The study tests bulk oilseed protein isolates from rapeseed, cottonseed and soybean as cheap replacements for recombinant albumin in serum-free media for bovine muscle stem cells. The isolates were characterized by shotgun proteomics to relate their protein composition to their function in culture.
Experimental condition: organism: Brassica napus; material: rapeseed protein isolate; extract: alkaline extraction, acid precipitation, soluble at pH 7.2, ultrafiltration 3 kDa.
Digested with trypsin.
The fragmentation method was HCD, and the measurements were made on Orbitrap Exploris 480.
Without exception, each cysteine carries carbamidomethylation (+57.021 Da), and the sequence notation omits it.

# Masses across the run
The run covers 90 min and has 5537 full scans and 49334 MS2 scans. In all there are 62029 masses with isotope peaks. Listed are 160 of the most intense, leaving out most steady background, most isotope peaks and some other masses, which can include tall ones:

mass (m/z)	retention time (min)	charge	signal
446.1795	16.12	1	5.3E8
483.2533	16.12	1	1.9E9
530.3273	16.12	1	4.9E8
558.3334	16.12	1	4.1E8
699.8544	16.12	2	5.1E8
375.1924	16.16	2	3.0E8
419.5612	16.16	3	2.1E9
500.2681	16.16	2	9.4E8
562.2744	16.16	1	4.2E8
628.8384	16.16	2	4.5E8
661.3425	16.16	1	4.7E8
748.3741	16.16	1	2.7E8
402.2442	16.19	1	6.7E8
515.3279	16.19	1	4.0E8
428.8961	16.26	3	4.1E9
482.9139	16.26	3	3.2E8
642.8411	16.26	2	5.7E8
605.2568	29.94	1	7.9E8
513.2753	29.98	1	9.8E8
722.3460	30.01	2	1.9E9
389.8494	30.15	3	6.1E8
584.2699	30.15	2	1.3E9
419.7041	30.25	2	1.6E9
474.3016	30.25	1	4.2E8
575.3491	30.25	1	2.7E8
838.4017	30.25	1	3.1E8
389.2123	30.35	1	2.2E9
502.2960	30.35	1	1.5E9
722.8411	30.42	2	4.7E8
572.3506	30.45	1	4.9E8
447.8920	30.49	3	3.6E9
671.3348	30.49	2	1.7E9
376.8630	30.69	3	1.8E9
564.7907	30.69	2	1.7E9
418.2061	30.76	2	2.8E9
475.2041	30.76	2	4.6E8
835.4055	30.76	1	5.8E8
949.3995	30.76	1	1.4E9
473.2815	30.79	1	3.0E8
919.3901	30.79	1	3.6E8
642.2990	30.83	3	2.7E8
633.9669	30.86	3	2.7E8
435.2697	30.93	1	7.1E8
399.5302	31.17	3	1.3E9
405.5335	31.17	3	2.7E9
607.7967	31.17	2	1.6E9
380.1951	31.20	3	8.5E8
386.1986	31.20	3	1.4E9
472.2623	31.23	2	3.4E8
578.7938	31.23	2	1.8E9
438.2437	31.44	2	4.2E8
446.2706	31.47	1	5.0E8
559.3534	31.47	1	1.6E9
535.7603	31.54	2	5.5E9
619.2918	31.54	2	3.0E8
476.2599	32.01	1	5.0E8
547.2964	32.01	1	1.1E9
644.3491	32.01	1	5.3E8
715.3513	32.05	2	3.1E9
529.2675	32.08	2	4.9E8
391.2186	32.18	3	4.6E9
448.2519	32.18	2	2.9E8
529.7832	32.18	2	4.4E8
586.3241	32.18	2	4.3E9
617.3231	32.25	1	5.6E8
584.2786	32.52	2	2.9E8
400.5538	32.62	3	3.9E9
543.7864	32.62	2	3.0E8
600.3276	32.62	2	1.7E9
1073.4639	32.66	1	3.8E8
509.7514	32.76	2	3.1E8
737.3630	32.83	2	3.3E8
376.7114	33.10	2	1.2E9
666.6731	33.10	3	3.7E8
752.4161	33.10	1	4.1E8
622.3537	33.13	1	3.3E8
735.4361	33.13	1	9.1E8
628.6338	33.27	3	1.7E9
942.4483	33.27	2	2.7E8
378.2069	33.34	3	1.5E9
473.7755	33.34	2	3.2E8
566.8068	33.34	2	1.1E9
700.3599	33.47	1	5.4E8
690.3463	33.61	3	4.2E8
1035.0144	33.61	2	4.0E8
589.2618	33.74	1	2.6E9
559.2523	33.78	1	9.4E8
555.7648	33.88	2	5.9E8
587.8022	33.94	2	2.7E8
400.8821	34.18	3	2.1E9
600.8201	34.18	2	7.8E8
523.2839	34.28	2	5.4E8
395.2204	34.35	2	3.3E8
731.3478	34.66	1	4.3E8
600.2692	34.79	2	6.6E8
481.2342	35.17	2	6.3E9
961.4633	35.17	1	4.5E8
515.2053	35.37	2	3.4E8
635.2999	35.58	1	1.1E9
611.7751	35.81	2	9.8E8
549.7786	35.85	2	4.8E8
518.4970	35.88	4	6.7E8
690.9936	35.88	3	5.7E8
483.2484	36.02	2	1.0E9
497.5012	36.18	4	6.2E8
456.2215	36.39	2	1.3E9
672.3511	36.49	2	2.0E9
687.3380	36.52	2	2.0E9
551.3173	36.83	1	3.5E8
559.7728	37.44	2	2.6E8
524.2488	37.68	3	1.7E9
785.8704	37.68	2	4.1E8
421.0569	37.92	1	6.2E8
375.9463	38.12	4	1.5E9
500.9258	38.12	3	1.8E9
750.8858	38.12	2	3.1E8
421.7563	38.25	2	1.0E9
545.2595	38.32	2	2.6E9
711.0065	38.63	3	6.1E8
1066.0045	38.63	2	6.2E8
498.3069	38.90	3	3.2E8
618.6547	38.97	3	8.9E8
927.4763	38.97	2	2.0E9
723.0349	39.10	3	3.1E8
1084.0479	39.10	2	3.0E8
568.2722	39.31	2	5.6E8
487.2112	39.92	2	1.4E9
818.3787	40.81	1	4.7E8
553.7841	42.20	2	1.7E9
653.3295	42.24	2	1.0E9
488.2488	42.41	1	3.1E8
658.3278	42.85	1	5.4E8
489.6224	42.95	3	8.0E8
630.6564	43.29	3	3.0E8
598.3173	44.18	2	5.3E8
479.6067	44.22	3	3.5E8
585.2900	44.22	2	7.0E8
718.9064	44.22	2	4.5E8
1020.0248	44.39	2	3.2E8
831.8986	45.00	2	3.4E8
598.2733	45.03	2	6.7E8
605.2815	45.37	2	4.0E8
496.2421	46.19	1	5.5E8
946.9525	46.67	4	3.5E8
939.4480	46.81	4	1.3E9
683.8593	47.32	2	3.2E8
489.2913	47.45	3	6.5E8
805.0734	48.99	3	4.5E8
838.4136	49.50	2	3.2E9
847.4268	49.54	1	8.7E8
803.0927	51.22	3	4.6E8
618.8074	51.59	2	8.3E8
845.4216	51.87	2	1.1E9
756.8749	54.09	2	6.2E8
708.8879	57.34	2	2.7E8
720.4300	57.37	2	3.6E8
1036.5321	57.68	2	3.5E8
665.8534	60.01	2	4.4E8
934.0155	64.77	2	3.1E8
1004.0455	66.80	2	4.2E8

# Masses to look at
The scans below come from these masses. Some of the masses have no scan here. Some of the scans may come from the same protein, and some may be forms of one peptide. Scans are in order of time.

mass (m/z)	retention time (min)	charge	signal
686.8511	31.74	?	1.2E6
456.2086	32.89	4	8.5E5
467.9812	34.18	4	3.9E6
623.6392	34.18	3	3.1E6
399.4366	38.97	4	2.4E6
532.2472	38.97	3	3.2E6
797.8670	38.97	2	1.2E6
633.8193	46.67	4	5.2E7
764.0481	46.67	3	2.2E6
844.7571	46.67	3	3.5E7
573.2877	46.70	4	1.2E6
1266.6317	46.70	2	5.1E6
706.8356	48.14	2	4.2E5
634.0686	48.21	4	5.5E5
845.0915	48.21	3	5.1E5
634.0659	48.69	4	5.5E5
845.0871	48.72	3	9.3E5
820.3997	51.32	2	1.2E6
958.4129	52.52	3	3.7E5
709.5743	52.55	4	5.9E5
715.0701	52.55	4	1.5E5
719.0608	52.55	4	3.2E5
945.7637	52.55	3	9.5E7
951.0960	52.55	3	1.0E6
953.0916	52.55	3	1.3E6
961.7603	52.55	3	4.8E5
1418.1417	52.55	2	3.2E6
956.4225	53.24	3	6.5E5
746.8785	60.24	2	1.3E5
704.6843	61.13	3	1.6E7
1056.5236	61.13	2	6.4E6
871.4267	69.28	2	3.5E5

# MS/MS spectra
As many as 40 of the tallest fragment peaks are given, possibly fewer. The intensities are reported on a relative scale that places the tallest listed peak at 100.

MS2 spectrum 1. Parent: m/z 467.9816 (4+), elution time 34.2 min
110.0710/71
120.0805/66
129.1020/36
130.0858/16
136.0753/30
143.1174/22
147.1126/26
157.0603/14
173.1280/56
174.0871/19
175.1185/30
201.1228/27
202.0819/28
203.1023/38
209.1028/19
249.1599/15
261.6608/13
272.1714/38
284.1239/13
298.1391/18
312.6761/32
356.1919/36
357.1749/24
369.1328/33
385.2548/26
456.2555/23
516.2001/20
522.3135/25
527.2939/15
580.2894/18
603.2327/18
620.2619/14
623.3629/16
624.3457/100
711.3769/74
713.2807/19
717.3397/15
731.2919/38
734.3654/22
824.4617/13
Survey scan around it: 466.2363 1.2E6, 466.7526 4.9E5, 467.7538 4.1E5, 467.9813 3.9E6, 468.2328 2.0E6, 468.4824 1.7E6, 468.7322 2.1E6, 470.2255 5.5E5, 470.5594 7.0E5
Assignment: ACHFSQINSLSPAHATK
Confidence: 99%
Interpreted peaks:
110.0710: immonium H
120.0805: immonium F
129.1020: y1-H2O
130.0858: y1-NH3
147.1126: y1
173.1280: internal SL-CO
174.0871: internal NS-CO
201.1228: internal SL
202.0819: internal NS
209.1028: internal AH
312.6761: y6++
356.1919: y7++
369.1328: b3
456.2555: y4
516.2001: b4
527.2939: y5
603.2327: b5
624.3457: y6
711.3769: y7
713.2807: b6-H2O
731.2919: b6
824.4617: y8

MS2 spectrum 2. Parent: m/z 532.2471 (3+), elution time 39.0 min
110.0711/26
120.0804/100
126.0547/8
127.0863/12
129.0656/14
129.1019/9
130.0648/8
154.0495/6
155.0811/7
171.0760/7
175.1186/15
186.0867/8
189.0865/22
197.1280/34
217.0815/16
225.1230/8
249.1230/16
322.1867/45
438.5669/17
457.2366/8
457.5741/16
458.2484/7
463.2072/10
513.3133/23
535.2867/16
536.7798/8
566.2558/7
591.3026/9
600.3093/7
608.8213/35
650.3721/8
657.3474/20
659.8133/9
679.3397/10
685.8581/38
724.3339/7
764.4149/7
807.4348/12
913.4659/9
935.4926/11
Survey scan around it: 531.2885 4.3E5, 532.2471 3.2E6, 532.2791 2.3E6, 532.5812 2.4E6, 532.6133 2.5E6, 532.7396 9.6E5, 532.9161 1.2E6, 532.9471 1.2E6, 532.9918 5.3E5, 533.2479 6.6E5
Assignment: FEDMHQKLEDFR
Confidence: 99%
Interpreted peaks:
110.0711: immonium H
120.0804: immonium F
175.1186: y1
249.1230: a2
322.1867: y2
536.7798: y8++
566.2558: y4
659.8133: y10++
679.3397: y5
724.3339: y11++
807.4348: y6
935.4926: y7

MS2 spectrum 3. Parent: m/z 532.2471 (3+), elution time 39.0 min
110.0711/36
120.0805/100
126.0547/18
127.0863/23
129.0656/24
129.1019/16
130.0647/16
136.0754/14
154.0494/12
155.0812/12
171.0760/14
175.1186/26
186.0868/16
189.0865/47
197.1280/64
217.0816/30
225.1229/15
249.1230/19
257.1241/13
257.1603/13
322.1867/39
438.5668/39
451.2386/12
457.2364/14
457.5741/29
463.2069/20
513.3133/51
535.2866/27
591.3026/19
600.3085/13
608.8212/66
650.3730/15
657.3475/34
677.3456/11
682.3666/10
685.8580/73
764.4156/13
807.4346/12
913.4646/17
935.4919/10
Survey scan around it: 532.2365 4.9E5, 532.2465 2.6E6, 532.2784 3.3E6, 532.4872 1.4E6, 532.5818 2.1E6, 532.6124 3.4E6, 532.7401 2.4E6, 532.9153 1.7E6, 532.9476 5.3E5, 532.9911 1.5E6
Same precursor as scan 2 and at about the same time. The peaks in common include that scan's y1, y2, y6 and y7.
Assignment: FEDMHQKLEDFR
Confidence: 90%
Interpreted peaks:
110.0711: immonium H
120.0805: immonium F
175.1186: y1
249.1230: a2
322.1867: y2
807.4346: y6
935.4919: y7

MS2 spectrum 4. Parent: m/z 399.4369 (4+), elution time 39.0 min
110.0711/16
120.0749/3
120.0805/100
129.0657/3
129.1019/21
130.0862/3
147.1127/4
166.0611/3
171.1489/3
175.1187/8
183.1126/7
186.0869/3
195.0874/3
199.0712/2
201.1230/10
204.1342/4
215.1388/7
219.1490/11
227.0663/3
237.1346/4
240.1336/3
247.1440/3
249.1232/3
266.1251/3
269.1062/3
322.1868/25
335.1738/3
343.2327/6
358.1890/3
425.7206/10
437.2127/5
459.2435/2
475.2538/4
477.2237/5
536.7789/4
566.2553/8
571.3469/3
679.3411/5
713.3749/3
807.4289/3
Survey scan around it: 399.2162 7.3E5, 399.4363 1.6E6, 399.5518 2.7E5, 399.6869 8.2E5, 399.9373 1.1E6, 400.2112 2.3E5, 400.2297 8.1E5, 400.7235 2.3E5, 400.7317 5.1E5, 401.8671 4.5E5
Same neutral mass as scan 2, in a different charge state and at about the same time. Recurring here: scan 2's y1, y2, y4, y5, y6 and y8++.
Assignment: FEDMHQKLEDFR
Confidence: 99%
Interpreted peaks:
110.0711: immonium H
120.0805: immonium F
175.1187: y1
249.1232: a2
266.1251: internal HQ
269.1062: internal MH
322.1868: y2
358.1890: y8+++
437.2127: y3
459.2435: y7-H2O++
536.7789: y8++
566.2553: y4
679.3411: y5
807.4289: y6

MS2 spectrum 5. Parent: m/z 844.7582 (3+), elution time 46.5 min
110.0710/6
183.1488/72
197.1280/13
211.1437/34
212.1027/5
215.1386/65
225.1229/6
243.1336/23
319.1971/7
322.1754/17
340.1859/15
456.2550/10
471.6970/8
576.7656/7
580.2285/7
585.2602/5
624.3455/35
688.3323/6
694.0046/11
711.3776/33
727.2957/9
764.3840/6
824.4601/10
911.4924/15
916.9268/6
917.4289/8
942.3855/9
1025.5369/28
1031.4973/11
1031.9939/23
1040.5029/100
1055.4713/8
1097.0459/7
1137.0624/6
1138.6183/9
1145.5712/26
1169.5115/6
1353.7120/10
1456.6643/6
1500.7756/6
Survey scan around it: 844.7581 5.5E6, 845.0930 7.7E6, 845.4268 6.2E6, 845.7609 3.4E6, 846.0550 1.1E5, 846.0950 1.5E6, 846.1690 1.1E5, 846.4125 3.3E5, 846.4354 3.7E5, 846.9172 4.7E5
Relative to scan 1, this peptide measures about 663.36 Da heavier. Shared peaks include that scan's y4, y6, y7 and y8.
Assignment: ELPLPNACHFSQINSLSPAHATK
Confidence: 99%
Interpreted peaks:
110.0710: immonium H
183.1488: internal LP-CO
211.1437: internal LP
212.1027: internal PN
215.1386: a2
225.1229: b2-H2O
243.1336: b2
319.1971: y3
322.1754: b3-H2O
340.1859: b3
456.2550: y4
580.2285: internal PNACH
624.3455: y6
711.3776: y7
727.2957: internal PNACHF
824.4601: y8
911.4924: y9
1025.5369: y10
1031.4973: y19-H2O++
1031.9939: y19-NH3++
1040.5029: y19++
1097.0459: y20++
1137.0624: y21-NH3++
1138.6183: y11
1145.5712: y21++
1353.7120: y13
1500.7756: y14

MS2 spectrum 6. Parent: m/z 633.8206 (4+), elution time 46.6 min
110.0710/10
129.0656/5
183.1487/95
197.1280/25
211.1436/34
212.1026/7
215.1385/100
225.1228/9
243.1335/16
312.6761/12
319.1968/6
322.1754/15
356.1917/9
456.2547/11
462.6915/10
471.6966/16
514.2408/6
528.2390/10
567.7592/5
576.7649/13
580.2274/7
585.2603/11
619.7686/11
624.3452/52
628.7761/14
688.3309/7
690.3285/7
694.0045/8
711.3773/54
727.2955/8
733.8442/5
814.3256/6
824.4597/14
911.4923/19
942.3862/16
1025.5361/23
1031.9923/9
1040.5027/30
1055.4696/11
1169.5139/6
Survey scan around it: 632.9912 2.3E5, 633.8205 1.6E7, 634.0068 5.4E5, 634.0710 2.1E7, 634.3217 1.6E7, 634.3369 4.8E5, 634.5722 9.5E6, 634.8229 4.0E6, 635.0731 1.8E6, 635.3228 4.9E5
Same neutral mass as scan 5, in a different charge state and at about the same time. Recurring here: scan 5's y3, y4, y6, y7, y8, y9, y10 and y19++.
Assignment: ELPLPNACHFSQINSLSPAHATK
Confidence: 90%
Interpreted peaks:
110.0710: immonium H
183.1487: internal LP-CO
211.1436: internal LP
212.1026: internal PN
215.1385: a2
225.1228: b2-H2O
243.1335: b2
312.6761: y6++
319.1968: y3
322.1754: b3-H2O
356.1917: y7++
456.2547: y4
580.2274: internal PNACH
624.3452: y6
694.0045: y19+++
711.3773: y7
727.2955: internal PNACHF
824.4597: y8
911.4923: y9
1025.5361: y10
1031.9923: y19-NH3++
1040.5027: y19++

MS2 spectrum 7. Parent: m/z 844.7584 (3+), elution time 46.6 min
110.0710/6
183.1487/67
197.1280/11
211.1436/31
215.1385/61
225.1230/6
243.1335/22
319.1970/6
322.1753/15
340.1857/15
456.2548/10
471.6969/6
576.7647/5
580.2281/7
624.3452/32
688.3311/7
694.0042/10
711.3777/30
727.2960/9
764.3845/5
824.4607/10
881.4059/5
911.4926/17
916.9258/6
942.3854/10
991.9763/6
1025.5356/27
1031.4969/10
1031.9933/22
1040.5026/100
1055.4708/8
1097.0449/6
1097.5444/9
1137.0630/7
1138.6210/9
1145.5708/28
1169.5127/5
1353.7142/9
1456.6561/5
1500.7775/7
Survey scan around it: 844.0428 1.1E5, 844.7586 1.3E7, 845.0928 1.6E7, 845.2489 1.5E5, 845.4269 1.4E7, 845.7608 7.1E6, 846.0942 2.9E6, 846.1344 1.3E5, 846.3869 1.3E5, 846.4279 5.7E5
The same neutral mass as scan 6, in a different charge state and at about the same time. The peaks in common include scan 6's y3, y4, y6, y7, y8, y9, y10 and y19++.
Assignment: ELPLPNACHFSQINSLSPAHATK
Confidence: 99%
Interpreted peaks:
110.0710: immonium H
183.1487: internal LP-CO
211.1436: internal LP
215.1385: a2
225.1230: b2-H2O
243.1335: b2
319.1970: y3
322.1753: b3-H2O
340.1857: b3
456.2548: y4
580.2281: internal PNACH
624.3452: y6
711.3777: y7
727.2960: internal PNACHF
824.4607: y8
911.4926: y9
991.9763: y18++
1025.5356: y10
1031.4969: y19-H2O++
1031.9933: y19-NH3++
1040.5026: y19++
1097.0449: y20++
1097.5444: y20++ isotope
1137.0630: y21-NH3++
1138.6210: y11
1145.5708: y21++
1353.7142: y13
1500.7775: y14

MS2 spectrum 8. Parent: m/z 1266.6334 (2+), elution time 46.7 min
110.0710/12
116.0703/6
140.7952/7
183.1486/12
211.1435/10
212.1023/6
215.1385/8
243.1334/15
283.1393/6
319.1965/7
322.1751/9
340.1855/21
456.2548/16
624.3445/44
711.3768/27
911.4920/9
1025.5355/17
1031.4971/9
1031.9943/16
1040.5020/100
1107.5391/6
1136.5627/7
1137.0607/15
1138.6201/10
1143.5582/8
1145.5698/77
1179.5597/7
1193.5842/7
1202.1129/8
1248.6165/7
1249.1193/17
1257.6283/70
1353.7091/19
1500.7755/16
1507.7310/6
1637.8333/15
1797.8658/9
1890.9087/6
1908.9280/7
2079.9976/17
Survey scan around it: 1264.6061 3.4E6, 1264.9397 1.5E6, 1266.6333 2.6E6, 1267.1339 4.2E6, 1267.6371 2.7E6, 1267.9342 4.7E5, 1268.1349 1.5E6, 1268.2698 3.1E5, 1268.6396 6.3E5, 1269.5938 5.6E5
Same neutral mass as scan 5, in a different charge state and at about the same time. The peaks in common include that scan's y7, y9, y10, y11, y13, y14, y19++ and y21++.
Assignment: ELPLPNACHFSQINSLSPAHATK
Confidence: 99%
Interpreted peaks:
110.0710: immonium H
183.1486: internal LP-CO
211.1435: internal LP
212.1023: internal PN
215.1385: a2
243.1334: b2
283.1393: internal PNA
319.1965: y3
322.1751: b3-H2O
340.1855: b3
456.2548: y4
624.3445: y6
711.3768: y7
911.4920: y9
1025.5355: y10
1031.4971: y19-H2O++
1031.9943: y19-NH3++
1040.5020: y19++
1107.5391: b20++
1136.5627: y21-H2O++
1137.0607: y21-NH3++
1138.6201: y11
1145.5698: y21++
1179.5597: b10
1193.5842: b22++
1202.1129: y22++
1257.6283: precursor-H2O++
1353.7091: y13
1500.7755: y14
1507.7310: b13
1637.8333: y15
1797.8658: y16
1890.9087: b17-H2O
1908.9280: b17
2079.9976: y19

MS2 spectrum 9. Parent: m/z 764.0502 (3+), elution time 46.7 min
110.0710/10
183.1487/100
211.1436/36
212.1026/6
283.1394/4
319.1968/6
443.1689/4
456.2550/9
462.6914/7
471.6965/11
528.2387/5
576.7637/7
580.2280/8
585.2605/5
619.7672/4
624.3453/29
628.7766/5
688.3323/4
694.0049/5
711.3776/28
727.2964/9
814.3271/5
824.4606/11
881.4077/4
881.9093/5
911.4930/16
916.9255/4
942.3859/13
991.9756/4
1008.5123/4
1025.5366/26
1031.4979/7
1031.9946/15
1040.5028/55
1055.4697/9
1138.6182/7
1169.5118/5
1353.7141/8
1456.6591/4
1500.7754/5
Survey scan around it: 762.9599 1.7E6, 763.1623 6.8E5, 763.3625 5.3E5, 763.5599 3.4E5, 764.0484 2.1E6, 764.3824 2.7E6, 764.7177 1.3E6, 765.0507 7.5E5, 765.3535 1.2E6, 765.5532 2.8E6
Relative to scan 8, this peptide measures about 242.12 Da lighter. Shared peaks include scan 8's y6, y7, y9, y10, y11, y13, y14 and y19++.
Assignment: PLPNACHFSQINSLSPAHATK
Confidence: 99%
Interpreted peaks:
110.0710: immonium H
183.1487: a2
211.1436: b2
212.1026: internal PN
283.1394: internal PNA
319.1968: y3
443.1689: internal PNAC
456.2550: y4
576.7637: b10++
580.2280: internal PNACH
624.3453: y6
694.0049: y19+++
711.3776: y7
727.2964: internal PNACHF
824.4606: y8
911.4930: y9
991.9756: y18++
1008.5123: y10-NH3
1025.5366: y10
1031.4979: y19-H2O++
1031.9946: y19-NH3++
1040.5028: y19++
1138.6182: y11
1353.7141: y13
1500.7754: y14

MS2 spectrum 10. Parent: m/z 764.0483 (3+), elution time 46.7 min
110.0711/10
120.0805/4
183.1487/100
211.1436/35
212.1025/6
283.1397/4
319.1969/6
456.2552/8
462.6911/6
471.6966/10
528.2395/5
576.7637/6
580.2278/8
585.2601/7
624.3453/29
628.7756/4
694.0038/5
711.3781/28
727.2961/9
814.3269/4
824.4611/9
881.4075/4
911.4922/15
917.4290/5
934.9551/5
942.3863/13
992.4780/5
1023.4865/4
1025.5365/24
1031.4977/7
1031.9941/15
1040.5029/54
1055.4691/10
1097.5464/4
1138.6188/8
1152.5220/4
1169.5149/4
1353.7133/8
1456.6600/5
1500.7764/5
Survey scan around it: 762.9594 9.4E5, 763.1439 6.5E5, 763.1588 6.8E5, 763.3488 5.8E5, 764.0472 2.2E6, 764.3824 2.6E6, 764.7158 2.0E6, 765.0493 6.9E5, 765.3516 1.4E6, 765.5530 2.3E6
The same precursor as scan 9 and at about the same time. Shared peaks include scan 9's y8, y9, y10, y11, y13, y14, y19++ and y19+++.
Assignment: PLPNACHFSQINSLSPAHATK
Confidence: 99%
Interpreted peaks:
110.0711: immonium H
120.0805: immonium F
183.1487: a2
211.1436: b2
212.1025: internal PN
283.1397: internal PNA
319.1969: y3
456.2552: y4
576.7637: b10++
580.2278: internal PNACH
624.3453: y6
694.0038: y19+++
711.3781: y7
727.2961: internal PNACHF
824.4611: y8
911.4922: y9
934.9551: y17++
1025.5365: y10
1031.4977: y19-H2O++
1031.9941: y19-NH3++
1040.5029: y19++
1138.6188: y11
1152.5220: b10
1353.7133: y13
1500.7764: y14

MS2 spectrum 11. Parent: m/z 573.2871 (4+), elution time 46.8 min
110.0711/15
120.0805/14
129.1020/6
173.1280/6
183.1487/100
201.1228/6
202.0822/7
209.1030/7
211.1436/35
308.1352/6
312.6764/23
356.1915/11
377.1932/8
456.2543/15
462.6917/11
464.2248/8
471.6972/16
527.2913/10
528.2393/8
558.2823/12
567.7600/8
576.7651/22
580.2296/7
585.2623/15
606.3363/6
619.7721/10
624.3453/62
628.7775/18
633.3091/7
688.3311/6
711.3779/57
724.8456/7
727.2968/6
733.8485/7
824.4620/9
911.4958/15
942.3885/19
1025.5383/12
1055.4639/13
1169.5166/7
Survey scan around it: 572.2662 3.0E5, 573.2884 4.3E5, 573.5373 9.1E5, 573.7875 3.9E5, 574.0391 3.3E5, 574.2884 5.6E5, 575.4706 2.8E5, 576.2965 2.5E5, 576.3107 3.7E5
The same neutral mass as scan 10, in a different charge state and at about the same time. Shared peaks include scan 10's b2, b10++, y4, y6, y7, y8, y9 and y10.
Assignment: PLPNACHFSQINSLSPAHATK
Confidence: 90%
Interpreted peaks:
110.0711: immonium H
120.0805: immonium F
129.1020: y1-H2O
173.1280: internal SL-CO
183.1487: a2
201.1228: internal SL
202.0822: internal NS
209.1030: internal AH
211.1436: b2
312.6764: y6++
356.1915: y7++
377.1932: internal PAHA
456.2543: y4
527.2913: y5
567.7600: b10-H2O++
576.7651: b10++
580.2296: internal PNACH
606.3363: y6-H2O
624.3453: y6
633.3091: b11++
711.3779: y7
724.8456: b13-H2O++
727.2968: internal PNACHF
733.8485: b13++
824.4620: y8
911.4958: y9
1025.5383: y10

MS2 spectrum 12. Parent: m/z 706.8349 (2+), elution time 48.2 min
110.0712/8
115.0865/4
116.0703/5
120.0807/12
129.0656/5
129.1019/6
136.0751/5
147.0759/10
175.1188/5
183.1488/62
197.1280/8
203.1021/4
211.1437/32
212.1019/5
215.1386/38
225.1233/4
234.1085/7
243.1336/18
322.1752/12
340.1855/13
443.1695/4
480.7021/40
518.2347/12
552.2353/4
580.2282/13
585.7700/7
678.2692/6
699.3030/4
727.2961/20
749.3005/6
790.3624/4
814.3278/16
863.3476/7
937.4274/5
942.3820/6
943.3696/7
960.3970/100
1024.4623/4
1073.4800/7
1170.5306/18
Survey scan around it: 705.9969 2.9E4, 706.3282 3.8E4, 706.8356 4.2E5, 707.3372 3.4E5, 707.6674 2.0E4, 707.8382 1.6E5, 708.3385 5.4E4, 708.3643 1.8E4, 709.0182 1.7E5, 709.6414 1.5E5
Relative to scan 8, this peptide measures about 1119.60 Da lighter. Recurring here: that scan's b2 and b3. Shifted by that mass, divided by the ion's charge: that scan's y13 to 234.1085 (y2 here), y15 to 518.2347 (y4 here), y16 to 678.2692 (y5 here), y19 to 960.3970 (y8 here), y19++ to 480.7021 (y8++ here).
Assignment: ELPLPNACHFSQ
Confidence: 99%
Interpreted peaks:
110.0712: immonium H
120.0807: immonium F
129.0656: y1-H2O
147.0759: y1
183.1488: internal LP-CO
211.1437: internal LP
212.1019: internal PN
215.1386: a2
225.1233: b2-H2O
234.1085: y2
243.1336: b2
322.1752: b3-H2O
340.1855: b3
443.1695: internal PNAC
480.7021: y8++
518.2347: y4
580.2282: internal PNACH
585.7700: y10++
678.2692: y5
727.2961: internal PNACHF
749.3005: y6
863.3476: y7
942.3820: y8-H2O
943.3696: y8-NH3
960.3970: y8
1073.4800: y9
1170.5306: y10

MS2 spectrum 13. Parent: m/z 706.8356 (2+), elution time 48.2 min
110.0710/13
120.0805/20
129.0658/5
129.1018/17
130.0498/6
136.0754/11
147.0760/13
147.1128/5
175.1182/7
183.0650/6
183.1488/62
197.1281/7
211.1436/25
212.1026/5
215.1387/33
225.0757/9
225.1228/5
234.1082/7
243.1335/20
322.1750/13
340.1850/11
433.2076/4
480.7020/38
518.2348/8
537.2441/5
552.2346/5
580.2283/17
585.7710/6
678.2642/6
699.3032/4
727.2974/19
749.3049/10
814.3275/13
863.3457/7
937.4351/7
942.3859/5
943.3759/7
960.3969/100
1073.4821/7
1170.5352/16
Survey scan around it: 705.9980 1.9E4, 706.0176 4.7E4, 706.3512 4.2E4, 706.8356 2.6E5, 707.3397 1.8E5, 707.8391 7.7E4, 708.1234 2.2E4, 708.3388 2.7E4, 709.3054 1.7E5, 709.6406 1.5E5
The same precursor as scan 12 and at about the same time. The peaks in common include that scan's y5, y6, y7, y8, y8++, y9, y10 and y10++.
Assignment: ELPLPNACHFSQ
Confidence: 99%
Interpreted peaks:
110.0710: immonium H
120.0805: immonium F
129.0658: y1-H2O
130.0498: y1-NH3
147.0760: y1
183.1488: internal LP-CO
211.1436: internal LP
212.1026: internal PN
215.1387: a2
225.1228: b2-H2O
234.1082: y2
243.1335: b2
322.1750: b3-H2O
340.1850: b3
480.7020: y8++
518.2348: y4
537.2441: y9++
580.2283: internal PNACH
585.7710: y10++
678.2642: y5
727.2974: internal PNACHF
749.3049: y6
863.3457: y7
942.3859: y8-H2O
943.3759: y8-NH3
960.3969: y8
1073.4821: y9
1170.5352: y10

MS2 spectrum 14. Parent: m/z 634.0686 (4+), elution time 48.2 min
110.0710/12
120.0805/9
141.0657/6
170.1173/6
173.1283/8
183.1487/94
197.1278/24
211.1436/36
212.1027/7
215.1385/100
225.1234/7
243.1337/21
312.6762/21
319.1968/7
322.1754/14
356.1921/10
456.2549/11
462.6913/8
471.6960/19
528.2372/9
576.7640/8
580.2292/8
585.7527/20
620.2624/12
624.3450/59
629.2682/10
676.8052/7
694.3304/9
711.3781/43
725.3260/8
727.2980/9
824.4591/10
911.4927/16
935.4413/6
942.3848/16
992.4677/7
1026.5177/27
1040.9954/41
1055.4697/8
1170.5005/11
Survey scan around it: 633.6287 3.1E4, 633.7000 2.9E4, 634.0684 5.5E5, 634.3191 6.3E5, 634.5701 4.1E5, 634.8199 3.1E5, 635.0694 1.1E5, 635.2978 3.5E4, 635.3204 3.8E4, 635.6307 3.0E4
Compared with scan 7, the neutral mass is about 0.99 Da heavier. The peaks in common include scan 7's b2, y3, y4, y6, y7, y8 and y9. Moved by the same mass, divided by the ion's charge: that scan's y10 to 1026.5177, y18++ to 992.4677, y19++ to 1040.9954.
Assignment: ELPLPNACHFSQIN[Deamidated]SLSPAHATK
Confidence: 95%
Interpreted peaks:
110.0710: immonium H
120.0805: immonium F
183.1487: internal LP-CO
211.1436: internal LP
212.1027: internal PN
215.1385: a2
225.1234: b2-H2O
243.1337: b2
312.6762: y6++
319.1968: y3
322.1754: b3-H2O
356.1921: y7++
456.2549: y4
580.2292: internal PNACH
624.3450: y6
694.3304: y19+++
711.3781: y7
727.2980: internal PNACHF
824.4591: y8
911.4927: y9
935.4413: y17++
992.4677: y18++
1026.5177: y10
1040.9954: y19++

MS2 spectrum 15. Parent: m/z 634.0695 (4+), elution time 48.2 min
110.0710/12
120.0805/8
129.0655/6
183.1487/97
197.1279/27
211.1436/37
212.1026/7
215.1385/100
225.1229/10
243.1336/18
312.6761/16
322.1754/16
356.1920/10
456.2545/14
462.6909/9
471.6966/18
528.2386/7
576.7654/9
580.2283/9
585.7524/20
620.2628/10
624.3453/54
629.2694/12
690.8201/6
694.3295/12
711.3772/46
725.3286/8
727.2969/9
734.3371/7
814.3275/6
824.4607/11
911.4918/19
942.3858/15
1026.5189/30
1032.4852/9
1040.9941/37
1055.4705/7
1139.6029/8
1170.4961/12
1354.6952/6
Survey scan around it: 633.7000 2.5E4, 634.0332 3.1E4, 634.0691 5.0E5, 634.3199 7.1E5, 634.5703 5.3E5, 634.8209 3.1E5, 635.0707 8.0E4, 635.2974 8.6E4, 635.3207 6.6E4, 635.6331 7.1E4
The same precursor as scan 14 and at about the same time. The peaks in common include that scan's y6++, y7, y7++, y8, y9, y10, y19++ and y19+++.
Assignment: ELPLPNACHFSQIN[Deamidated]SLSPAHATK
Confidence: 98%
Interpreted peaks:
110.0710: immonium H
120.0805: immonium F
183.1487: internal LP-CO
211.1436: internal LP
212.1026: internal PN
215.1385: a2
225.1229: b2-H2O
243.1336: b2
312.6761: y6++
322.1754: b3-H2O
356.1920: y7++
456.2545: y4
580.2283: internal PNACH
624.3453: y6
694.3295: y19+++
711.3772: y7
727.2969: internal PNACHF
824.4607: y8
911.4918: y9
1026.5189: y10
1032.4852: b9
1040.9941: y19++
1139.6029: y11
1354.6952: y13

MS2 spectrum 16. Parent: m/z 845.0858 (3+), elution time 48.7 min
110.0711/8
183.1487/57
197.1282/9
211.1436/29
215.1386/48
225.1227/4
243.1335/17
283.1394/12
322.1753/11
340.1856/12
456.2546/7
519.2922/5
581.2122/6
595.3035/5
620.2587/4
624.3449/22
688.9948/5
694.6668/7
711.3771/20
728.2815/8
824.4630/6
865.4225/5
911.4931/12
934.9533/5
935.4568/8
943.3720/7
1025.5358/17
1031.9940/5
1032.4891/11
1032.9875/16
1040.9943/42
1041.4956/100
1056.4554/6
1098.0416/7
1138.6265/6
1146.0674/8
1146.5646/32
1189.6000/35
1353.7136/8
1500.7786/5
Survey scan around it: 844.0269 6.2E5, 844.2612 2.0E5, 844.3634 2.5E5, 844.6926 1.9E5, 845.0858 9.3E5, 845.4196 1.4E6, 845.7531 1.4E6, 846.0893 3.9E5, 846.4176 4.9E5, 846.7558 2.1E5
Same neutral mass as scan 14, in a different charge state. A modification may sit on another residue here, which would move the fragments between the two sites. Recurring here: scan 14's b2, y4, y6, y7, y8, y9 and y19++.
Assignment: ELPLPN[Deamidated]ACHFSQINSLSPAHATK
Confidence: 95%
Interpreted peaks:
110.0711: immonium H
183.1487: internal LP-CO
211.1436: internal LP
215.1386: a2
225.1227: b2-H2O
243.1335: b2
322.1753: b3-H2O
340.1856: b3
456.2546: y4
581.2122: internal PN[Deamidated]ACH
624.3449: y6
711.3771: y7
728.2815: internal PN[Deamidated]ACHF
824.4630: y8
911.4931: y9
934.9533: y17++
935.4568: y17++ isotope
1025.5358: y10
1031.9940: y19-H2O++
1032.4891: y19-NH3++
1032.9875: y19-NH3++ isotope
1040.9943: y19++
1041.4956: y19++ isotope
1138.6265: y11
1146.0674: y21++
1353.7136: y13
1500.7786: y14

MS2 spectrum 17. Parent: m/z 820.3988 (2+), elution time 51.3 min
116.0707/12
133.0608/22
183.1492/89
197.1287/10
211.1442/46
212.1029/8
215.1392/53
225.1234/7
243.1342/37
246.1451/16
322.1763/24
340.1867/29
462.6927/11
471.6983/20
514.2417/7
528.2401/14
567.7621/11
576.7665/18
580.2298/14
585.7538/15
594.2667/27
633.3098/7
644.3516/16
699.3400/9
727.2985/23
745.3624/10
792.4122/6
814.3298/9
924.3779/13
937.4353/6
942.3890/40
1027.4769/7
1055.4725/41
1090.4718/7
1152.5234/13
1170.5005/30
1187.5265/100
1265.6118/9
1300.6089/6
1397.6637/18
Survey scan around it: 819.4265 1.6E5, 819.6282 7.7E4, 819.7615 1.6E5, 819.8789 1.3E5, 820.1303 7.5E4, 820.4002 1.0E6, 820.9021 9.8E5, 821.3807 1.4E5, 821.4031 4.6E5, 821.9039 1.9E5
Against scan 13, this peptide measures about 227.13 Da heavier. Recurring here: that scan's b2 and b3. Moved by the same mass, divided by the ion's charge: that scan's y4 to 745.3624 (y6 here), y7 to 1090.4718 (y9 here), y8 to 1187.5265 (y10 here), y8++ to 594.2667 (y10++ here), y9 to 1300.6089 (y11 here).
Assignment: ELPLPNACHFSQIN
Confidence: 99%
Interpreted peaks:
133.0608: y1
183.1492: internal LP-CO
211.1442: internal LP
212.1029: internal PN
215.1392: a2
225.1234: b2-H2O
243.1342: b2
246.1451: y2
322.1763: b3-H2O
340.1867: b3
580.2298: internal PNACH
585.7538: y10-NH3++
594.2667: y10++
699.3400: y12++
727.2985: internal PNACHF
745.3624: y6
1090.4718: y9
1170.5005: y10-NH3
1187.5265: y10
1300.6089: y11
1397.6637: y12

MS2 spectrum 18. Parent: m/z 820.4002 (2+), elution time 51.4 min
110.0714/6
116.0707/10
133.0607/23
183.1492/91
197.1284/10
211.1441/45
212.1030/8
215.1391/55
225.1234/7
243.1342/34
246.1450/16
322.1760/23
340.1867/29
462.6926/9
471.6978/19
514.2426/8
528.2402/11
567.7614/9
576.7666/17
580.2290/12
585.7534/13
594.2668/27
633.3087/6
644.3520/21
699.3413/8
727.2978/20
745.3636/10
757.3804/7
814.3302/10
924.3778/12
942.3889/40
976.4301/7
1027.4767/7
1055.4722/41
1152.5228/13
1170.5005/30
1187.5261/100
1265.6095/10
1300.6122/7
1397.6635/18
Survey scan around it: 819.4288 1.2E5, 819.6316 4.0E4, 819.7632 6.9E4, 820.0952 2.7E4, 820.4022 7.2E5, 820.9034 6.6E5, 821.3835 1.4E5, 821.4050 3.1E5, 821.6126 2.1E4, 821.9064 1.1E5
The same precursor as scan 17 and at about the same time. Recurring here: scan 17's y1, y2, y6, y10, y10++, y11, y12 and y12++.
Assignment: ELPLPNACHFSQIN
Confidence: 99%
Interpreted peaks:
110.0714: immonium H
133.0607: y1
183.1492: internal LP-CO
211.1441: internal LP
212.1030: internal PN
215.1391: a2
225.1234: b2-H2O
243.1342: b2
246.1450: y2
322.1760: b3-H2O
340.1867: b3
580.2290: internal PNACH
585.7534: y10-NH3++
594.2668: y10++
699.3413: y12++
727.2978: internal PNACHF
745.3636: y6
976.4301: y8
1170.5005: y10-NH3
1187.5261: y10
1300.6122: y11
1397.6635: y12

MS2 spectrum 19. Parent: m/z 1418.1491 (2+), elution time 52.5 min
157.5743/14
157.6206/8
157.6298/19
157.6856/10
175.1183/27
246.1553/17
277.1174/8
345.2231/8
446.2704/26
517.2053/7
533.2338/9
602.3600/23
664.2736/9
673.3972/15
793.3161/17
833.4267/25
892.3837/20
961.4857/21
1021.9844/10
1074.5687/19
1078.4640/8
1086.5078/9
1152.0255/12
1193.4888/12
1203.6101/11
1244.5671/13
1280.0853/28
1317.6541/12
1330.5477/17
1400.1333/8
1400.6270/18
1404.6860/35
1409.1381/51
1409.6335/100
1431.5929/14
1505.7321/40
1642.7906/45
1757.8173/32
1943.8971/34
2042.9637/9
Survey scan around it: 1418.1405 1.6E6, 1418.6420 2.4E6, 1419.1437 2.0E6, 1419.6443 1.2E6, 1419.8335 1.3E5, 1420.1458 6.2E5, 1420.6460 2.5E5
Assignment: FEAGQMEVWDHTSNELQCAGVTVAR
Confidence: 99%
Interpreted peaks:
175.1183: y1
246.1553: y2
277.1174: b2
345.2231: y3
446.2704: y4
533.2338: b5
602.3600: y6
664.2736: b6
673.3972: y7
793.3161: b7
833.4267: y8
892.3837: b8
961.4857: y9
1021.9844: y18++
1074.5687: y10
1078.4640: b9
1086.5078: y19++
1152.0255: y20++
1193.4888: b10
1203.6101: y11
1244.5671: y22++
1280.0853: y23++
1317.6541: y12
1330.5477: b11
1404.6860: y13
1409.1381: precursor-H2O++
1409.6335: precursor-NH3++
1431.5929: b12
1505.7321: y14
1642.7906: y15
1757.8173: y16
1943.8971: y17
2042.9637: y18

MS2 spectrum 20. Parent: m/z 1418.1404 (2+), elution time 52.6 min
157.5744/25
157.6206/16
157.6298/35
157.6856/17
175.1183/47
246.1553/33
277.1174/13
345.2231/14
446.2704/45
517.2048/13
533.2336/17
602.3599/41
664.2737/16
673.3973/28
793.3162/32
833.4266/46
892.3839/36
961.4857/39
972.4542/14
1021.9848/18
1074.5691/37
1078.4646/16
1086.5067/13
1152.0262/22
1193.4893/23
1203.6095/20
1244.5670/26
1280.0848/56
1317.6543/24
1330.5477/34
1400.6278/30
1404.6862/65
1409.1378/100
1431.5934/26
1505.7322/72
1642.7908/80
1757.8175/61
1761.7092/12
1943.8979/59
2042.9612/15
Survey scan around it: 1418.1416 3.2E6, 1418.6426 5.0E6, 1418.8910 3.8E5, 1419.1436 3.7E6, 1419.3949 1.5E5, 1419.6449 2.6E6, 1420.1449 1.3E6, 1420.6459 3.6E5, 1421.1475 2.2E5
Same precursor as scan 19 and at about the same time. Shared peaks include scan 19's y16, y17, y18, y18++, y19++, y20++, y22++ and y23++.
Assignment: FEAGQMEVWDHTSNELQCAGVTVAR
Confidence: 99%
Interpreted peaks:
175.1183: y1
246.1553: y2
277.1174: b2
345.2231: y3
446.2704: y4
533.2336: b5
602.3599: y6
664.2737: b6
673.3973: y7
793.3162: b7
833.4266: y8
892.3839: b8
961.4857: y9
972.4542: y17++
1021.9848: y18++
1074.5691: y10
1078.4646: b9
1086.5067: y19++
1152.0262: y20++
1193.4893: b10
1203.6095: y11
1244.5670: y22++
1280.0848: y23++
1317.6543: y12
1330.5477: b11
1404.6862: y13
1409.1378: precursor-H2O++
1431.5934: b12
1505.7322: y14
1642.7908: y15
1757.8175: y16
1761.7092: b15
1943.8979: y17
2042.9612: y18

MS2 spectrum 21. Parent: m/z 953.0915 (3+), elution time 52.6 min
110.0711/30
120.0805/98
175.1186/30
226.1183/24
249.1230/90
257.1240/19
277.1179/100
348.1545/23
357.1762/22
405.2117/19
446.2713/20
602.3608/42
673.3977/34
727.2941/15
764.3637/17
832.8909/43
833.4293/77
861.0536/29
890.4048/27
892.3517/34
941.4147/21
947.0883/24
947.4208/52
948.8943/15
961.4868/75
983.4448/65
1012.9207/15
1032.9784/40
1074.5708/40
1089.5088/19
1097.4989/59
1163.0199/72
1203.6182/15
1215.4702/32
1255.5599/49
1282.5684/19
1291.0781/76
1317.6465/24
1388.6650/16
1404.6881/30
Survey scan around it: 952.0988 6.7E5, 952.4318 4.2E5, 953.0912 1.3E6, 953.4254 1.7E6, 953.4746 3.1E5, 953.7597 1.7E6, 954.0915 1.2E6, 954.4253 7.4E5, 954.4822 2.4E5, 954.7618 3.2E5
Compared with scan 19, the neutral mass is about 21.97 Da heavier. Shared peaks include that scan's y6, y7, y8, y9, y10, y11, y12 and y13. Shifted by that mass, divided by the ion's charge: that scan's b10 to 1215.4702, y18++ to 1032.9784, y19++ to 1097.4989, y20++ to 1163.0199, y22++ to 1255.5599.
Assignment: FEAGQMEVWDHTSNELQCAGVTVAR, carrying a sodium ion in place of a proton (+21.982 Da) at an undetermined site
Confidence: 90%
Interpreted peaks:
110.0711: immonium H
120.0805: immonium F
175.1186: y1
249.1230: a2
257.1240: internal AGQ
277.1179: b2
348.1545: b3
357.1762: internal NEL
446.2713: y4
602.3608: y6
673.3977: y7
727.2941: b12++
833.4293: y8
861.0536: y23+++
890.4048: y16++
892.3517: b15++
947.0883: precursor-H2O+++
947.4208: precursor-NH3+++
948.8943: b16++
961.4868: y9
983.4448: y17++
1012.9207: b17++
1032.9784: y18++
1074.5708: y10
1097.4989: y19++
1163.0199: y20++
1203.6182: y11
1215.4702: b10
1255.5599: y22++
1282.5684: y23-NH3++
1291.0781: y23++
1317.6465: y12
1404.6881: y13

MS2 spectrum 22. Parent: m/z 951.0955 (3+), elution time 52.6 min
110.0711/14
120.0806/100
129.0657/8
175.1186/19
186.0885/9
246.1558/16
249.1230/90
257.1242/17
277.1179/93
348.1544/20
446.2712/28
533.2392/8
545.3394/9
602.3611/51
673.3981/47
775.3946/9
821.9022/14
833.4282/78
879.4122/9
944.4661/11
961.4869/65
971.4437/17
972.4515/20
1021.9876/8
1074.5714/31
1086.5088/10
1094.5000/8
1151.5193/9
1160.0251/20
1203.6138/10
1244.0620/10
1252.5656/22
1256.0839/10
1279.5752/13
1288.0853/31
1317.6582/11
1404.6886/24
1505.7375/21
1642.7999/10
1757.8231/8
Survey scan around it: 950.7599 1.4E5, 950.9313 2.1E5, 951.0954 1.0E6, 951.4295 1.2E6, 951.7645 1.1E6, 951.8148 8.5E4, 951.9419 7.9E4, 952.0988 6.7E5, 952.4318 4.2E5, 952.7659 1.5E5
Compared with scan 19, this peptide measures about 15.98 Da heavier. Recurring here: that scan's y11, y12, y13, y14, y15, y16, y18++ and y19++. Moved by the same mass, divided by the ion's charge: scan 19's y20++ to 1160.0251, y22++ to 1252.5656, y23++ to 1288.0853.
Assignment: FEAGQM[Oxidation]EVWDHTSNELQCAGVTVAR
Confidence: 99%
Interpreted peaks:
110.0711: immonium H
120.0806: immonium F
129.0657: internal AG
175.1186: y1
186.0885: internal GQ
246.1558: y2
249.1230: a2
257.1242: internal AGQ
277.1179: b2
348.1544: b3
446.2712: y4
533.2392: b5
545.3394: y5
602.3611: y6
673.3981: y7
821.9022: y15++
833.4282: y8
879.4122: y16++
944.4661: y9-NH3
961.4869: y9
972.4515: y17++
1021.9876: y18++
1074.5714: y10
1086.5088: y19++
1151.5193: y20-NH3++
1160.0251: y20++
1203.6138: y11
1244.0620: y22-NH3++
1252.5656: y22++
1256.0839: y23-CH4SO++
1279.5752: y23-NH3++
1288.0853: y23++
1317.6582: y12
1404.6886: y13
1505.7375: y14
1642.7999: y15
1757.8231: y16

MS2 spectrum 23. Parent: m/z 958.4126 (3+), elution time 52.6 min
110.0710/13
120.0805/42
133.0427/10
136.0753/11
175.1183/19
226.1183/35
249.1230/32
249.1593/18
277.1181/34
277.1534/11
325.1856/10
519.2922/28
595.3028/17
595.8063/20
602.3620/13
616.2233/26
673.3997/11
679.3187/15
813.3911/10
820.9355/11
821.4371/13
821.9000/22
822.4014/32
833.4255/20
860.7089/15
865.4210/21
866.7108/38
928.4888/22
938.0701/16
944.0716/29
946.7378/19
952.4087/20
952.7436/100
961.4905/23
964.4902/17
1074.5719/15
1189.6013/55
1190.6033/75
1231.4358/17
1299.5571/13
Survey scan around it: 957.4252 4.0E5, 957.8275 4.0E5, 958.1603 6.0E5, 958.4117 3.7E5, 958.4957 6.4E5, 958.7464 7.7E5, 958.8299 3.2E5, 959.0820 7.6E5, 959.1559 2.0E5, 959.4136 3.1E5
Assignment: FEAGQMEVWDHTSNELQCAGVTVAR + a calcium ion in place of two protons (+37.947 Da) (site open)
Confidence: 40%
Interpreted peaks:
110.0710: immonium H
120.0805: immonium F
133.0427: immonium C(cam)
175.1183: y1
249.1230: a2
277.1181: b2
602.3620: y6
673.3997: y7
813.3911: y15-NH3++
821.9000: y15++
822.4014: y15++ isotope
833.4255: y8
952.4087: precursor-H2O+++
952.7436: precursor-NH3+++
961.4905: y9
1074.5719: y10
1231.4358: b10

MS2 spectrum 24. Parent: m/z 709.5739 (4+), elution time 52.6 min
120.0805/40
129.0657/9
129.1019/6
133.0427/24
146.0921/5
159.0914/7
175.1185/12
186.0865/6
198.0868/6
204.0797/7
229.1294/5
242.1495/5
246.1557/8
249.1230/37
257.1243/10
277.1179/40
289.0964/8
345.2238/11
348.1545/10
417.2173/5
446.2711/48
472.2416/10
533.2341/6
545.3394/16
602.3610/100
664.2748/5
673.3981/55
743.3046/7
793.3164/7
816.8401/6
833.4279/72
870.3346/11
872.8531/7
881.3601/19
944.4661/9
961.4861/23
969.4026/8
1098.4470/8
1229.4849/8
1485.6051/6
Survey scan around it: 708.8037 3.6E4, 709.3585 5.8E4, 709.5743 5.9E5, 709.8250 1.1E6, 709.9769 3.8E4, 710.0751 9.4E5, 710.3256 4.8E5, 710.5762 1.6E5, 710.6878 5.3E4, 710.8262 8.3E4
The same neutral mass as scan 20, in a different charge state and at about the same time. Shared peaks include scan 20's y1, y2, y3, y4, y6, y7, y8 and y9.
Assignment: FEAGQMEVWDHTSNELQCAGVTVAR
Confidence: 99%
Interpreted peaks:
120.0805: immonium F
129.0657: internal AG
133.0427: immonium C(cam)
159.0914: immonium W
175.1185: y1
186.0865: internal GQ
229.1294: y2-NH3
242.1495: internal LQ
246.1557: y2
249.1230: a2
257.1243: internal AGQ
277.1179: b2
289.0964: internal QC
345.2238: y3
348.1545: b3
417.2173: y8++
446.2711: y4
472.2416: y9-H2O++
533.2341: b5
545.3394: y5
602.3610: y6
664.2748: b6
673.3981: y7
793.3164: b7
816.8401: b14++
833.4279: y8
872.8531: b15-NH3++
881.3601: b15++
944.4661: y9-NH3
961.4861: y9

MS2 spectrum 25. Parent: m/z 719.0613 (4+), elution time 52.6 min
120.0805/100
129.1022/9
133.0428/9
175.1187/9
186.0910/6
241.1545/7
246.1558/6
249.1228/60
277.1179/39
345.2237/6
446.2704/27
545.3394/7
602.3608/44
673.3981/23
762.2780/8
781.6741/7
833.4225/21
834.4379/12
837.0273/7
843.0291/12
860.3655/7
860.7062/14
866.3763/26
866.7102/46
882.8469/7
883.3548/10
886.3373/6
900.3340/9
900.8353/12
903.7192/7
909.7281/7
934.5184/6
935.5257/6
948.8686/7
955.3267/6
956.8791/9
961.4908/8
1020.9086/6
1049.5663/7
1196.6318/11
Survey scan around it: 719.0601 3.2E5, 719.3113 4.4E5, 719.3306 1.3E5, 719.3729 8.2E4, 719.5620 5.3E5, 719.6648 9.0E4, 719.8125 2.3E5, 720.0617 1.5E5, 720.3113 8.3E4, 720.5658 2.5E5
Assignment: FEAGQMEVWDHTSNELQCAGVTVAR and a calcium ion in place of two protons (+37.947 Da), position not fixed by the fragments
Confidence: 40%
Interpreted peaks:
120.0805: immonium F
133.0428: immonium C(cam)
175.1187: y1
246.1558: y2
249.1228: a2
277.1179: b2
345.2237: y3
446.2704: y4
545.3394: y5
602.3608: y6
673.3981: y7
833.4225: y8
866.3763: y23+++
866.7102: y23+++ isotope
900.3340: b15++
900.8353: b15++ isotope
956.8791: b16++
961.4908: y9
1020.9086: b17++

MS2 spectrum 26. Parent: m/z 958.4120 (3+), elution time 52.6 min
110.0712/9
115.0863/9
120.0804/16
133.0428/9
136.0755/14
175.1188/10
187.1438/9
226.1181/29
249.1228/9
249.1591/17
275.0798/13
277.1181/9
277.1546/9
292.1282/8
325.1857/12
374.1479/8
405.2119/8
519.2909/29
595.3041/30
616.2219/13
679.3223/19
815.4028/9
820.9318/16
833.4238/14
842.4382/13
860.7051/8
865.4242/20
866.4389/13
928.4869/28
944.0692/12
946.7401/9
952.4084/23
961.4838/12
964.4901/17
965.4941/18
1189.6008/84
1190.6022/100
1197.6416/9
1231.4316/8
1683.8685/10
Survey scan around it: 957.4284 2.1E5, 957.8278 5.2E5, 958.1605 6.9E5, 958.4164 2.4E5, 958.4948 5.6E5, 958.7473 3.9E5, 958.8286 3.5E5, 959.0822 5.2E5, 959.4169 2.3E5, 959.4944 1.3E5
Assignment: FEAGQMEVWDHTSNELQCAGVTVAR + a calcium ion in place of two protons (+37.947 Da) (site open)
Confidence: 40%
Interpreted peaks:
110.0712: immonium H
120.0804: immonium F
133.0428: immonium C(cam)
175.1188: y1
249.1228: a2
277.1181: b2
833.4238: y8
952.4084: precursor-H2O+++
961.4838: y9
1231.4316: b10

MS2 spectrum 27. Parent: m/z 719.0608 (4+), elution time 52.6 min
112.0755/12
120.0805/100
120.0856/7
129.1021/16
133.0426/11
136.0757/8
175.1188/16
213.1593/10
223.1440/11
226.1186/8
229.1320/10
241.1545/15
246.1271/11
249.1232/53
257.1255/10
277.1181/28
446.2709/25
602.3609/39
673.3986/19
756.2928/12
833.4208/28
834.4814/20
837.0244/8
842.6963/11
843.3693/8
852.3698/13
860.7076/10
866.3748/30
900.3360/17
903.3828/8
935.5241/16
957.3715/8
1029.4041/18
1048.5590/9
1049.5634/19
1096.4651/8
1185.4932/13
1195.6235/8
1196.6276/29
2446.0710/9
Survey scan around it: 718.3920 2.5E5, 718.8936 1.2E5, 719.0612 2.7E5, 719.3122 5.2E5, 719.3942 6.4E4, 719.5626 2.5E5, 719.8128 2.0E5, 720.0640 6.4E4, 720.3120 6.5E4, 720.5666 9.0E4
Assignment: FEAGQMEVWDHTSNELQCAGVTVAR plus a calcium ion in place of two protons (+37.947 Da), site not determined
Confidence: 40%
Interpreted peaks:
120.0805: immonium F
133.0426: immonium C(cam)
175.1188: y1
229.1320: y2-NH3
249.1232: a2
257.1255: internal AGQ
277.1181: b2
446.2709: y4
602.3609: y6
673.3986: y7
833.4208: y8
842.6963: y22+++
866.3748: y23+++
900.3360: b15++

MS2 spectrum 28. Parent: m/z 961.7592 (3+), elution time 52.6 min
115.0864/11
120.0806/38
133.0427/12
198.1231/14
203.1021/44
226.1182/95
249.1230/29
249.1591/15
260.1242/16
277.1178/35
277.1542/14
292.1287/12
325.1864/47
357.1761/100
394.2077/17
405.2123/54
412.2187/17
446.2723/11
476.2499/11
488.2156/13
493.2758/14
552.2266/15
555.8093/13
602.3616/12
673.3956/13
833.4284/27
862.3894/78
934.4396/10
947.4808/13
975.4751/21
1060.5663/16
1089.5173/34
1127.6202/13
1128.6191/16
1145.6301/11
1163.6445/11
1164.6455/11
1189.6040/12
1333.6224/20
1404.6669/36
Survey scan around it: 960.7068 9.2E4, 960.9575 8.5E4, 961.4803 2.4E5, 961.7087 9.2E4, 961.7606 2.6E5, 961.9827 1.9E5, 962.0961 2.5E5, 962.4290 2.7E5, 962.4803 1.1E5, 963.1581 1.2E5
Assignment: FEAGQM[Oxidation]EVW[Dioxidation]DHTSNELQCAGVTVAR
Confidence: 30%
Interpreted peaks:
120.0806: immonium F
133.0427: immonium C(cam)
249.1230: a2
277.1178: b2
357.1761: internal NEL
446.2723: y4
602.3616: y6
673.3956: y7
833.4284: y8

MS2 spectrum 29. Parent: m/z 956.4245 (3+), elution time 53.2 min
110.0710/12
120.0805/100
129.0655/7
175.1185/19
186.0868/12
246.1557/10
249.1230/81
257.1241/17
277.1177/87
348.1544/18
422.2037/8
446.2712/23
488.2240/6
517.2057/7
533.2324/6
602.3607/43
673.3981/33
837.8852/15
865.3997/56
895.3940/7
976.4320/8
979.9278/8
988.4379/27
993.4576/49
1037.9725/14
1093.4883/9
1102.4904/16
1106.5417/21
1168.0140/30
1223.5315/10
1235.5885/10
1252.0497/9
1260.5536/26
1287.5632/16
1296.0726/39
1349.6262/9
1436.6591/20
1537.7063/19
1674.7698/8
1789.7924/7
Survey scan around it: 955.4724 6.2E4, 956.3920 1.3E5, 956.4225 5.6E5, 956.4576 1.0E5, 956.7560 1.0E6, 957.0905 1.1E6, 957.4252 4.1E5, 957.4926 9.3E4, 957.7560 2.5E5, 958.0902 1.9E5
Assignment: no reliable match

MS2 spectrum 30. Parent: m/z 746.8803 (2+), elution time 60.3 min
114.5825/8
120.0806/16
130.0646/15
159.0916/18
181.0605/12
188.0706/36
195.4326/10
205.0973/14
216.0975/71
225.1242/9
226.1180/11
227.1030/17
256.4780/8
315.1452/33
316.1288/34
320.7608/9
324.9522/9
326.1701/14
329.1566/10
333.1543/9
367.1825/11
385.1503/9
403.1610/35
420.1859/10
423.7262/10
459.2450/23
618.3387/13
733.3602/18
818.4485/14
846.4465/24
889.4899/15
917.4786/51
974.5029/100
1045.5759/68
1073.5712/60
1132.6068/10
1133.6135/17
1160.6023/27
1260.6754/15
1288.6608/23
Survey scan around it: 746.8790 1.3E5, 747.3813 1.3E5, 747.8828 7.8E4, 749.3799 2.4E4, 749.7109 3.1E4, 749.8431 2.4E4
Assignment: RGDVFASLAGVSQW
Confidence: 99%
Interpreted peaks:
120.0806: immonium F
159.0916: immonium W
205.0973: y1
216.0975: internal SQ
315.1452: y2-H2O
316.1288: y2-NH3
329.1566: b3
333.1543: y2
367.1825: b7++
403.1610: y3-NH3
420.1859: y3
423.7262: b8++
459.2450: b9++
733.3602: b7
818.4485: a8
846.4465: b8
889.4899: a9
917.4786: b9
974.5029: b10
1045.5759: a11
1073.5712: b11
1132.6068: a12
1160.6023: b12
1288.6608: b13

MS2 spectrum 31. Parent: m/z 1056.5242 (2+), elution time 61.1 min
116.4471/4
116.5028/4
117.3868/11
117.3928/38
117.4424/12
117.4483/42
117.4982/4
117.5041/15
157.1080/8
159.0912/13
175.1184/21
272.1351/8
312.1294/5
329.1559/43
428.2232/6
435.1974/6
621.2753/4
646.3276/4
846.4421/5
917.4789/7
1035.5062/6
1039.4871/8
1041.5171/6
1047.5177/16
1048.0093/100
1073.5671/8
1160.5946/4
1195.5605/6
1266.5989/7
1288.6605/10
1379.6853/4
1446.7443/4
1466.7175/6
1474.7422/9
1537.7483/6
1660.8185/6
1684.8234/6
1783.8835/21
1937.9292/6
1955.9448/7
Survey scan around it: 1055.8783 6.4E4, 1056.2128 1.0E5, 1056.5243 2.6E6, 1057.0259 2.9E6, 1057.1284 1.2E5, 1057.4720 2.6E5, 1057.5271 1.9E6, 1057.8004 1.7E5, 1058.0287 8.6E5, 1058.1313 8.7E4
Relative to scan 30, this peptide measures about 619.29 Da heavier. Recurring here: scan 30's b3, b8, b9, b11, b12 and b13.
Assignment: RGDVFASLAGVSQWWYNR
Confidence: 99%
Interpreted peaks:
157.1080: y1-H2O
159.0912: immonium W
175.1184: y1
272.1351: y2-NH3
312.1294: b3-NH3
329.1559: b3
428.2232: b4
435.1974: y3-NH3
621.2753: y4-NH3
646.3276: b6
846.4421: b8
917.4789: b9
1047.5177: precursor-H2O++
1048.0093: precursor-NH3++
1073.5671: b11
1160.5946: b12
1195.5605: y9
1266.5989: y10
1288.6605: b13
1379.6853: y11
1446.7443: a14
1466.7175: y12
1474.7422: b14
1537.7483: y13
1660.8185: b15
1684.8234: y14
1783.8835: y15
1937.9292: b17
1955.9448: y17

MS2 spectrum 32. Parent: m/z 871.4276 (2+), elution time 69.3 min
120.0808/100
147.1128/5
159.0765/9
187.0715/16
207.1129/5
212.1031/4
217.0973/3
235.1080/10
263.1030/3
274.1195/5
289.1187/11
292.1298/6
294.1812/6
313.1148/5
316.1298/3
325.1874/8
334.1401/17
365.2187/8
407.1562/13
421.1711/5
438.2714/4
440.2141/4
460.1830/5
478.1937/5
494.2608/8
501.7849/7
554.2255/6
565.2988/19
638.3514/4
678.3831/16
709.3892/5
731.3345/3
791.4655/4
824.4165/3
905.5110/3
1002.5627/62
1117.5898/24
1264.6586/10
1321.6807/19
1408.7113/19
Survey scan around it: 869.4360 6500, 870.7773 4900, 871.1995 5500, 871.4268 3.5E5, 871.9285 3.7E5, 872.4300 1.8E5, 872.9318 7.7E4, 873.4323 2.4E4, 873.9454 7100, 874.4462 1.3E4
Assignment: N[Deamidated]AFSGFDPNIIAEAFK
Confidence: 98%
Interpreted peaks:
120.0808: immonium F
147.1128: y1
159.0765: a2
187.0715: b2
207.1129: internal FS-CO
212.1031: internal PN
217.0973: internal FS-H2O
235.1080: internal FS
263.1030: internal FD
274.1195: internal FSG-H2O
292.1298: internal FSG
294.1812: y2
316.1298: b3-H2O
325.1874: internal PNI
334.1401: b3
365.2187: y3
407.1562: internal SGFD
421.1711: b4
438.2714: internal PNII
440.2141: internal DPNI
460.1830: b5-H2O
478.1937: b5
494.2608: y4
501.7849: y9++
565.2988: y5
638.3514: internal PNIIAE
678.3831: y6
791.4655: y7
905.5110: y8
1002.5627: y9
1117.5898: y10
1264.6586: y11
1321.6807: y12
1408.7113: y13

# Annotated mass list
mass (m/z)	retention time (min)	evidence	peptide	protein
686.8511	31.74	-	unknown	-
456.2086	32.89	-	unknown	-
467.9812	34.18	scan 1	ACHFSQINSLSPAHATK	11S globulin (A0A078FAN5)
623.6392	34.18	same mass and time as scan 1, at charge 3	ACHFSQINSLSPAHATK	11S globulin (A0A078FAN5)
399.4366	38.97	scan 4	FEDMHQKLEDFR	11S globulin (A0A078FAN5)
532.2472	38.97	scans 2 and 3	FEDMHQKLEDFR	11S globulin (A0A078FAN5)
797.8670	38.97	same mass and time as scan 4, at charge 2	FEDMHQKLEDFR	11S globulin (A0A078FAN5)
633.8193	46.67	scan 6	ELPLPNACHFSQINSLSPAHATK	11S globulin (A0A078FAN5)
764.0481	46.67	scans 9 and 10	PLPNACHFSQINSLSPAHATK	11S globulin (A0A078FAN5)
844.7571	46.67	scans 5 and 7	ELPLPNACHFSQINSLSPAHATK	11S globulin (A0A078FAN5)
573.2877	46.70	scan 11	PLPNACHFSQINSLSPAHATK	11S globulin (A0A078FAN5)
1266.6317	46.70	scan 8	ELPLPNACHFSQINSLSPAHATK	11S globulin (A0A078FAN5)
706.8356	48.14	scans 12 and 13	ELPLPNACHFSQ	11S globulin (A0A078FAN5)
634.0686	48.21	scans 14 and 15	ELPLPNACHFSQIN[Deamidated]SLSPAHATK	11S globulin (A0A078FAN5)
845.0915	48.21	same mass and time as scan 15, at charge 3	ELPLPNACHFSQIN[Deamidated]SLSPAHATK	11S globulin (A0A078FAN5)
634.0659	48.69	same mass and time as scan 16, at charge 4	ELPLPN[Deamidated]ACHFSQINSLSPAHATK	11S globulin (A0A078FAN5)
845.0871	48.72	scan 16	ELPLPN[Deamidated]ACHFSQINSLSPAHATK	11S globulin (A0A078FAN5)
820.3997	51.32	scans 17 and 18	ELPLPNACHFSQIN	11S globulin (A0A078FAN5)
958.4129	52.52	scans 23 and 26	FEAGQMEVWDHTSNELQCAGVTVAR, carrying a calcium ion in place of two protons (+37.947 Da) at an undetermined site (only a guess)	11S globulin (A0A078FAN5), if the peptide is right
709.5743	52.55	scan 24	FEAGQMEVWDHTSNELQCAGVTVAR	11S globulin (A0A078FAN5)
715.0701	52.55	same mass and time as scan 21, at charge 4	FEAGQMEVWDHTSNELQCAGVTVAR and a sodium ion in place of a proton (+21.982 Da), position not fixed by the fragments	11S globulin (A0A078FAN5)
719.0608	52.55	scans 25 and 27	FEAGQMEVWDHTSNELQCAGVTVAR + a calcium ion in place of two protons (+37.947 Da) (site open) (only a guess)	11S globulin (A0A078FAN5), if the peptide is right
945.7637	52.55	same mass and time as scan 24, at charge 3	FEAGQMEVWDHTSNELQCAGVTVAR	11S globulin (A0A078FAN5)
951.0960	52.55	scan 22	FEAGQM[Oxidation]EVWDHTSNELQCAGVTVAR	11S globulin (A0A078FAN5)
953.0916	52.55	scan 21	FEAGQMEVWDHTSNELQCAGVTVAR, carrying a sodium ion in place of a proton (+21.982 Da) at an undetermined site	11S globulin (A0A078FAN5)
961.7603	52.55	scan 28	FEAGQM[Oxidation]EVW[Dioxidation]DHTSNELQCAGVTVAR (only a guess)	11S globulin (A0A078FAN5), if the peptide is right
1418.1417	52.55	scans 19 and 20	FEAGQMEVWDHTSNELQCAGVTVAR	11S globulin (A0A078FAN5)
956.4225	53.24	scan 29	unknown	-
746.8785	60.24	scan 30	RGDVFASLAGVSQW	11S globulin (A0A078FAN5)
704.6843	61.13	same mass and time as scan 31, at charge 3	RGDVFASLAGVSQWWYNR	11S globulin (A0A078FAN5)
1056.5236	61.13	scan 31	RGDVFASLAGVSQWWYNR	11S globulin (A0A078FAN5)
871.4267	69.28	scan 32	N[Deamidated]AFSGFDPNIIAEAFK	a variant or close relative of 11S globulin (A0A078FAN5)

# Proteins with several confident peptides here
- Scans 1, 2, 3, 4, 5, 6, 7, 8, 9, 10, 11, 12, 13, 14, 15, 16, 17, 18, 19, 20, 21, 22, 24, 30, 31 and 32: 10 peptides of 11S globulin (BnaC08g43570D, A0A078FAN5) or of its close relatives. Scans 23, 25, 26, 27 and 28 may belong here too.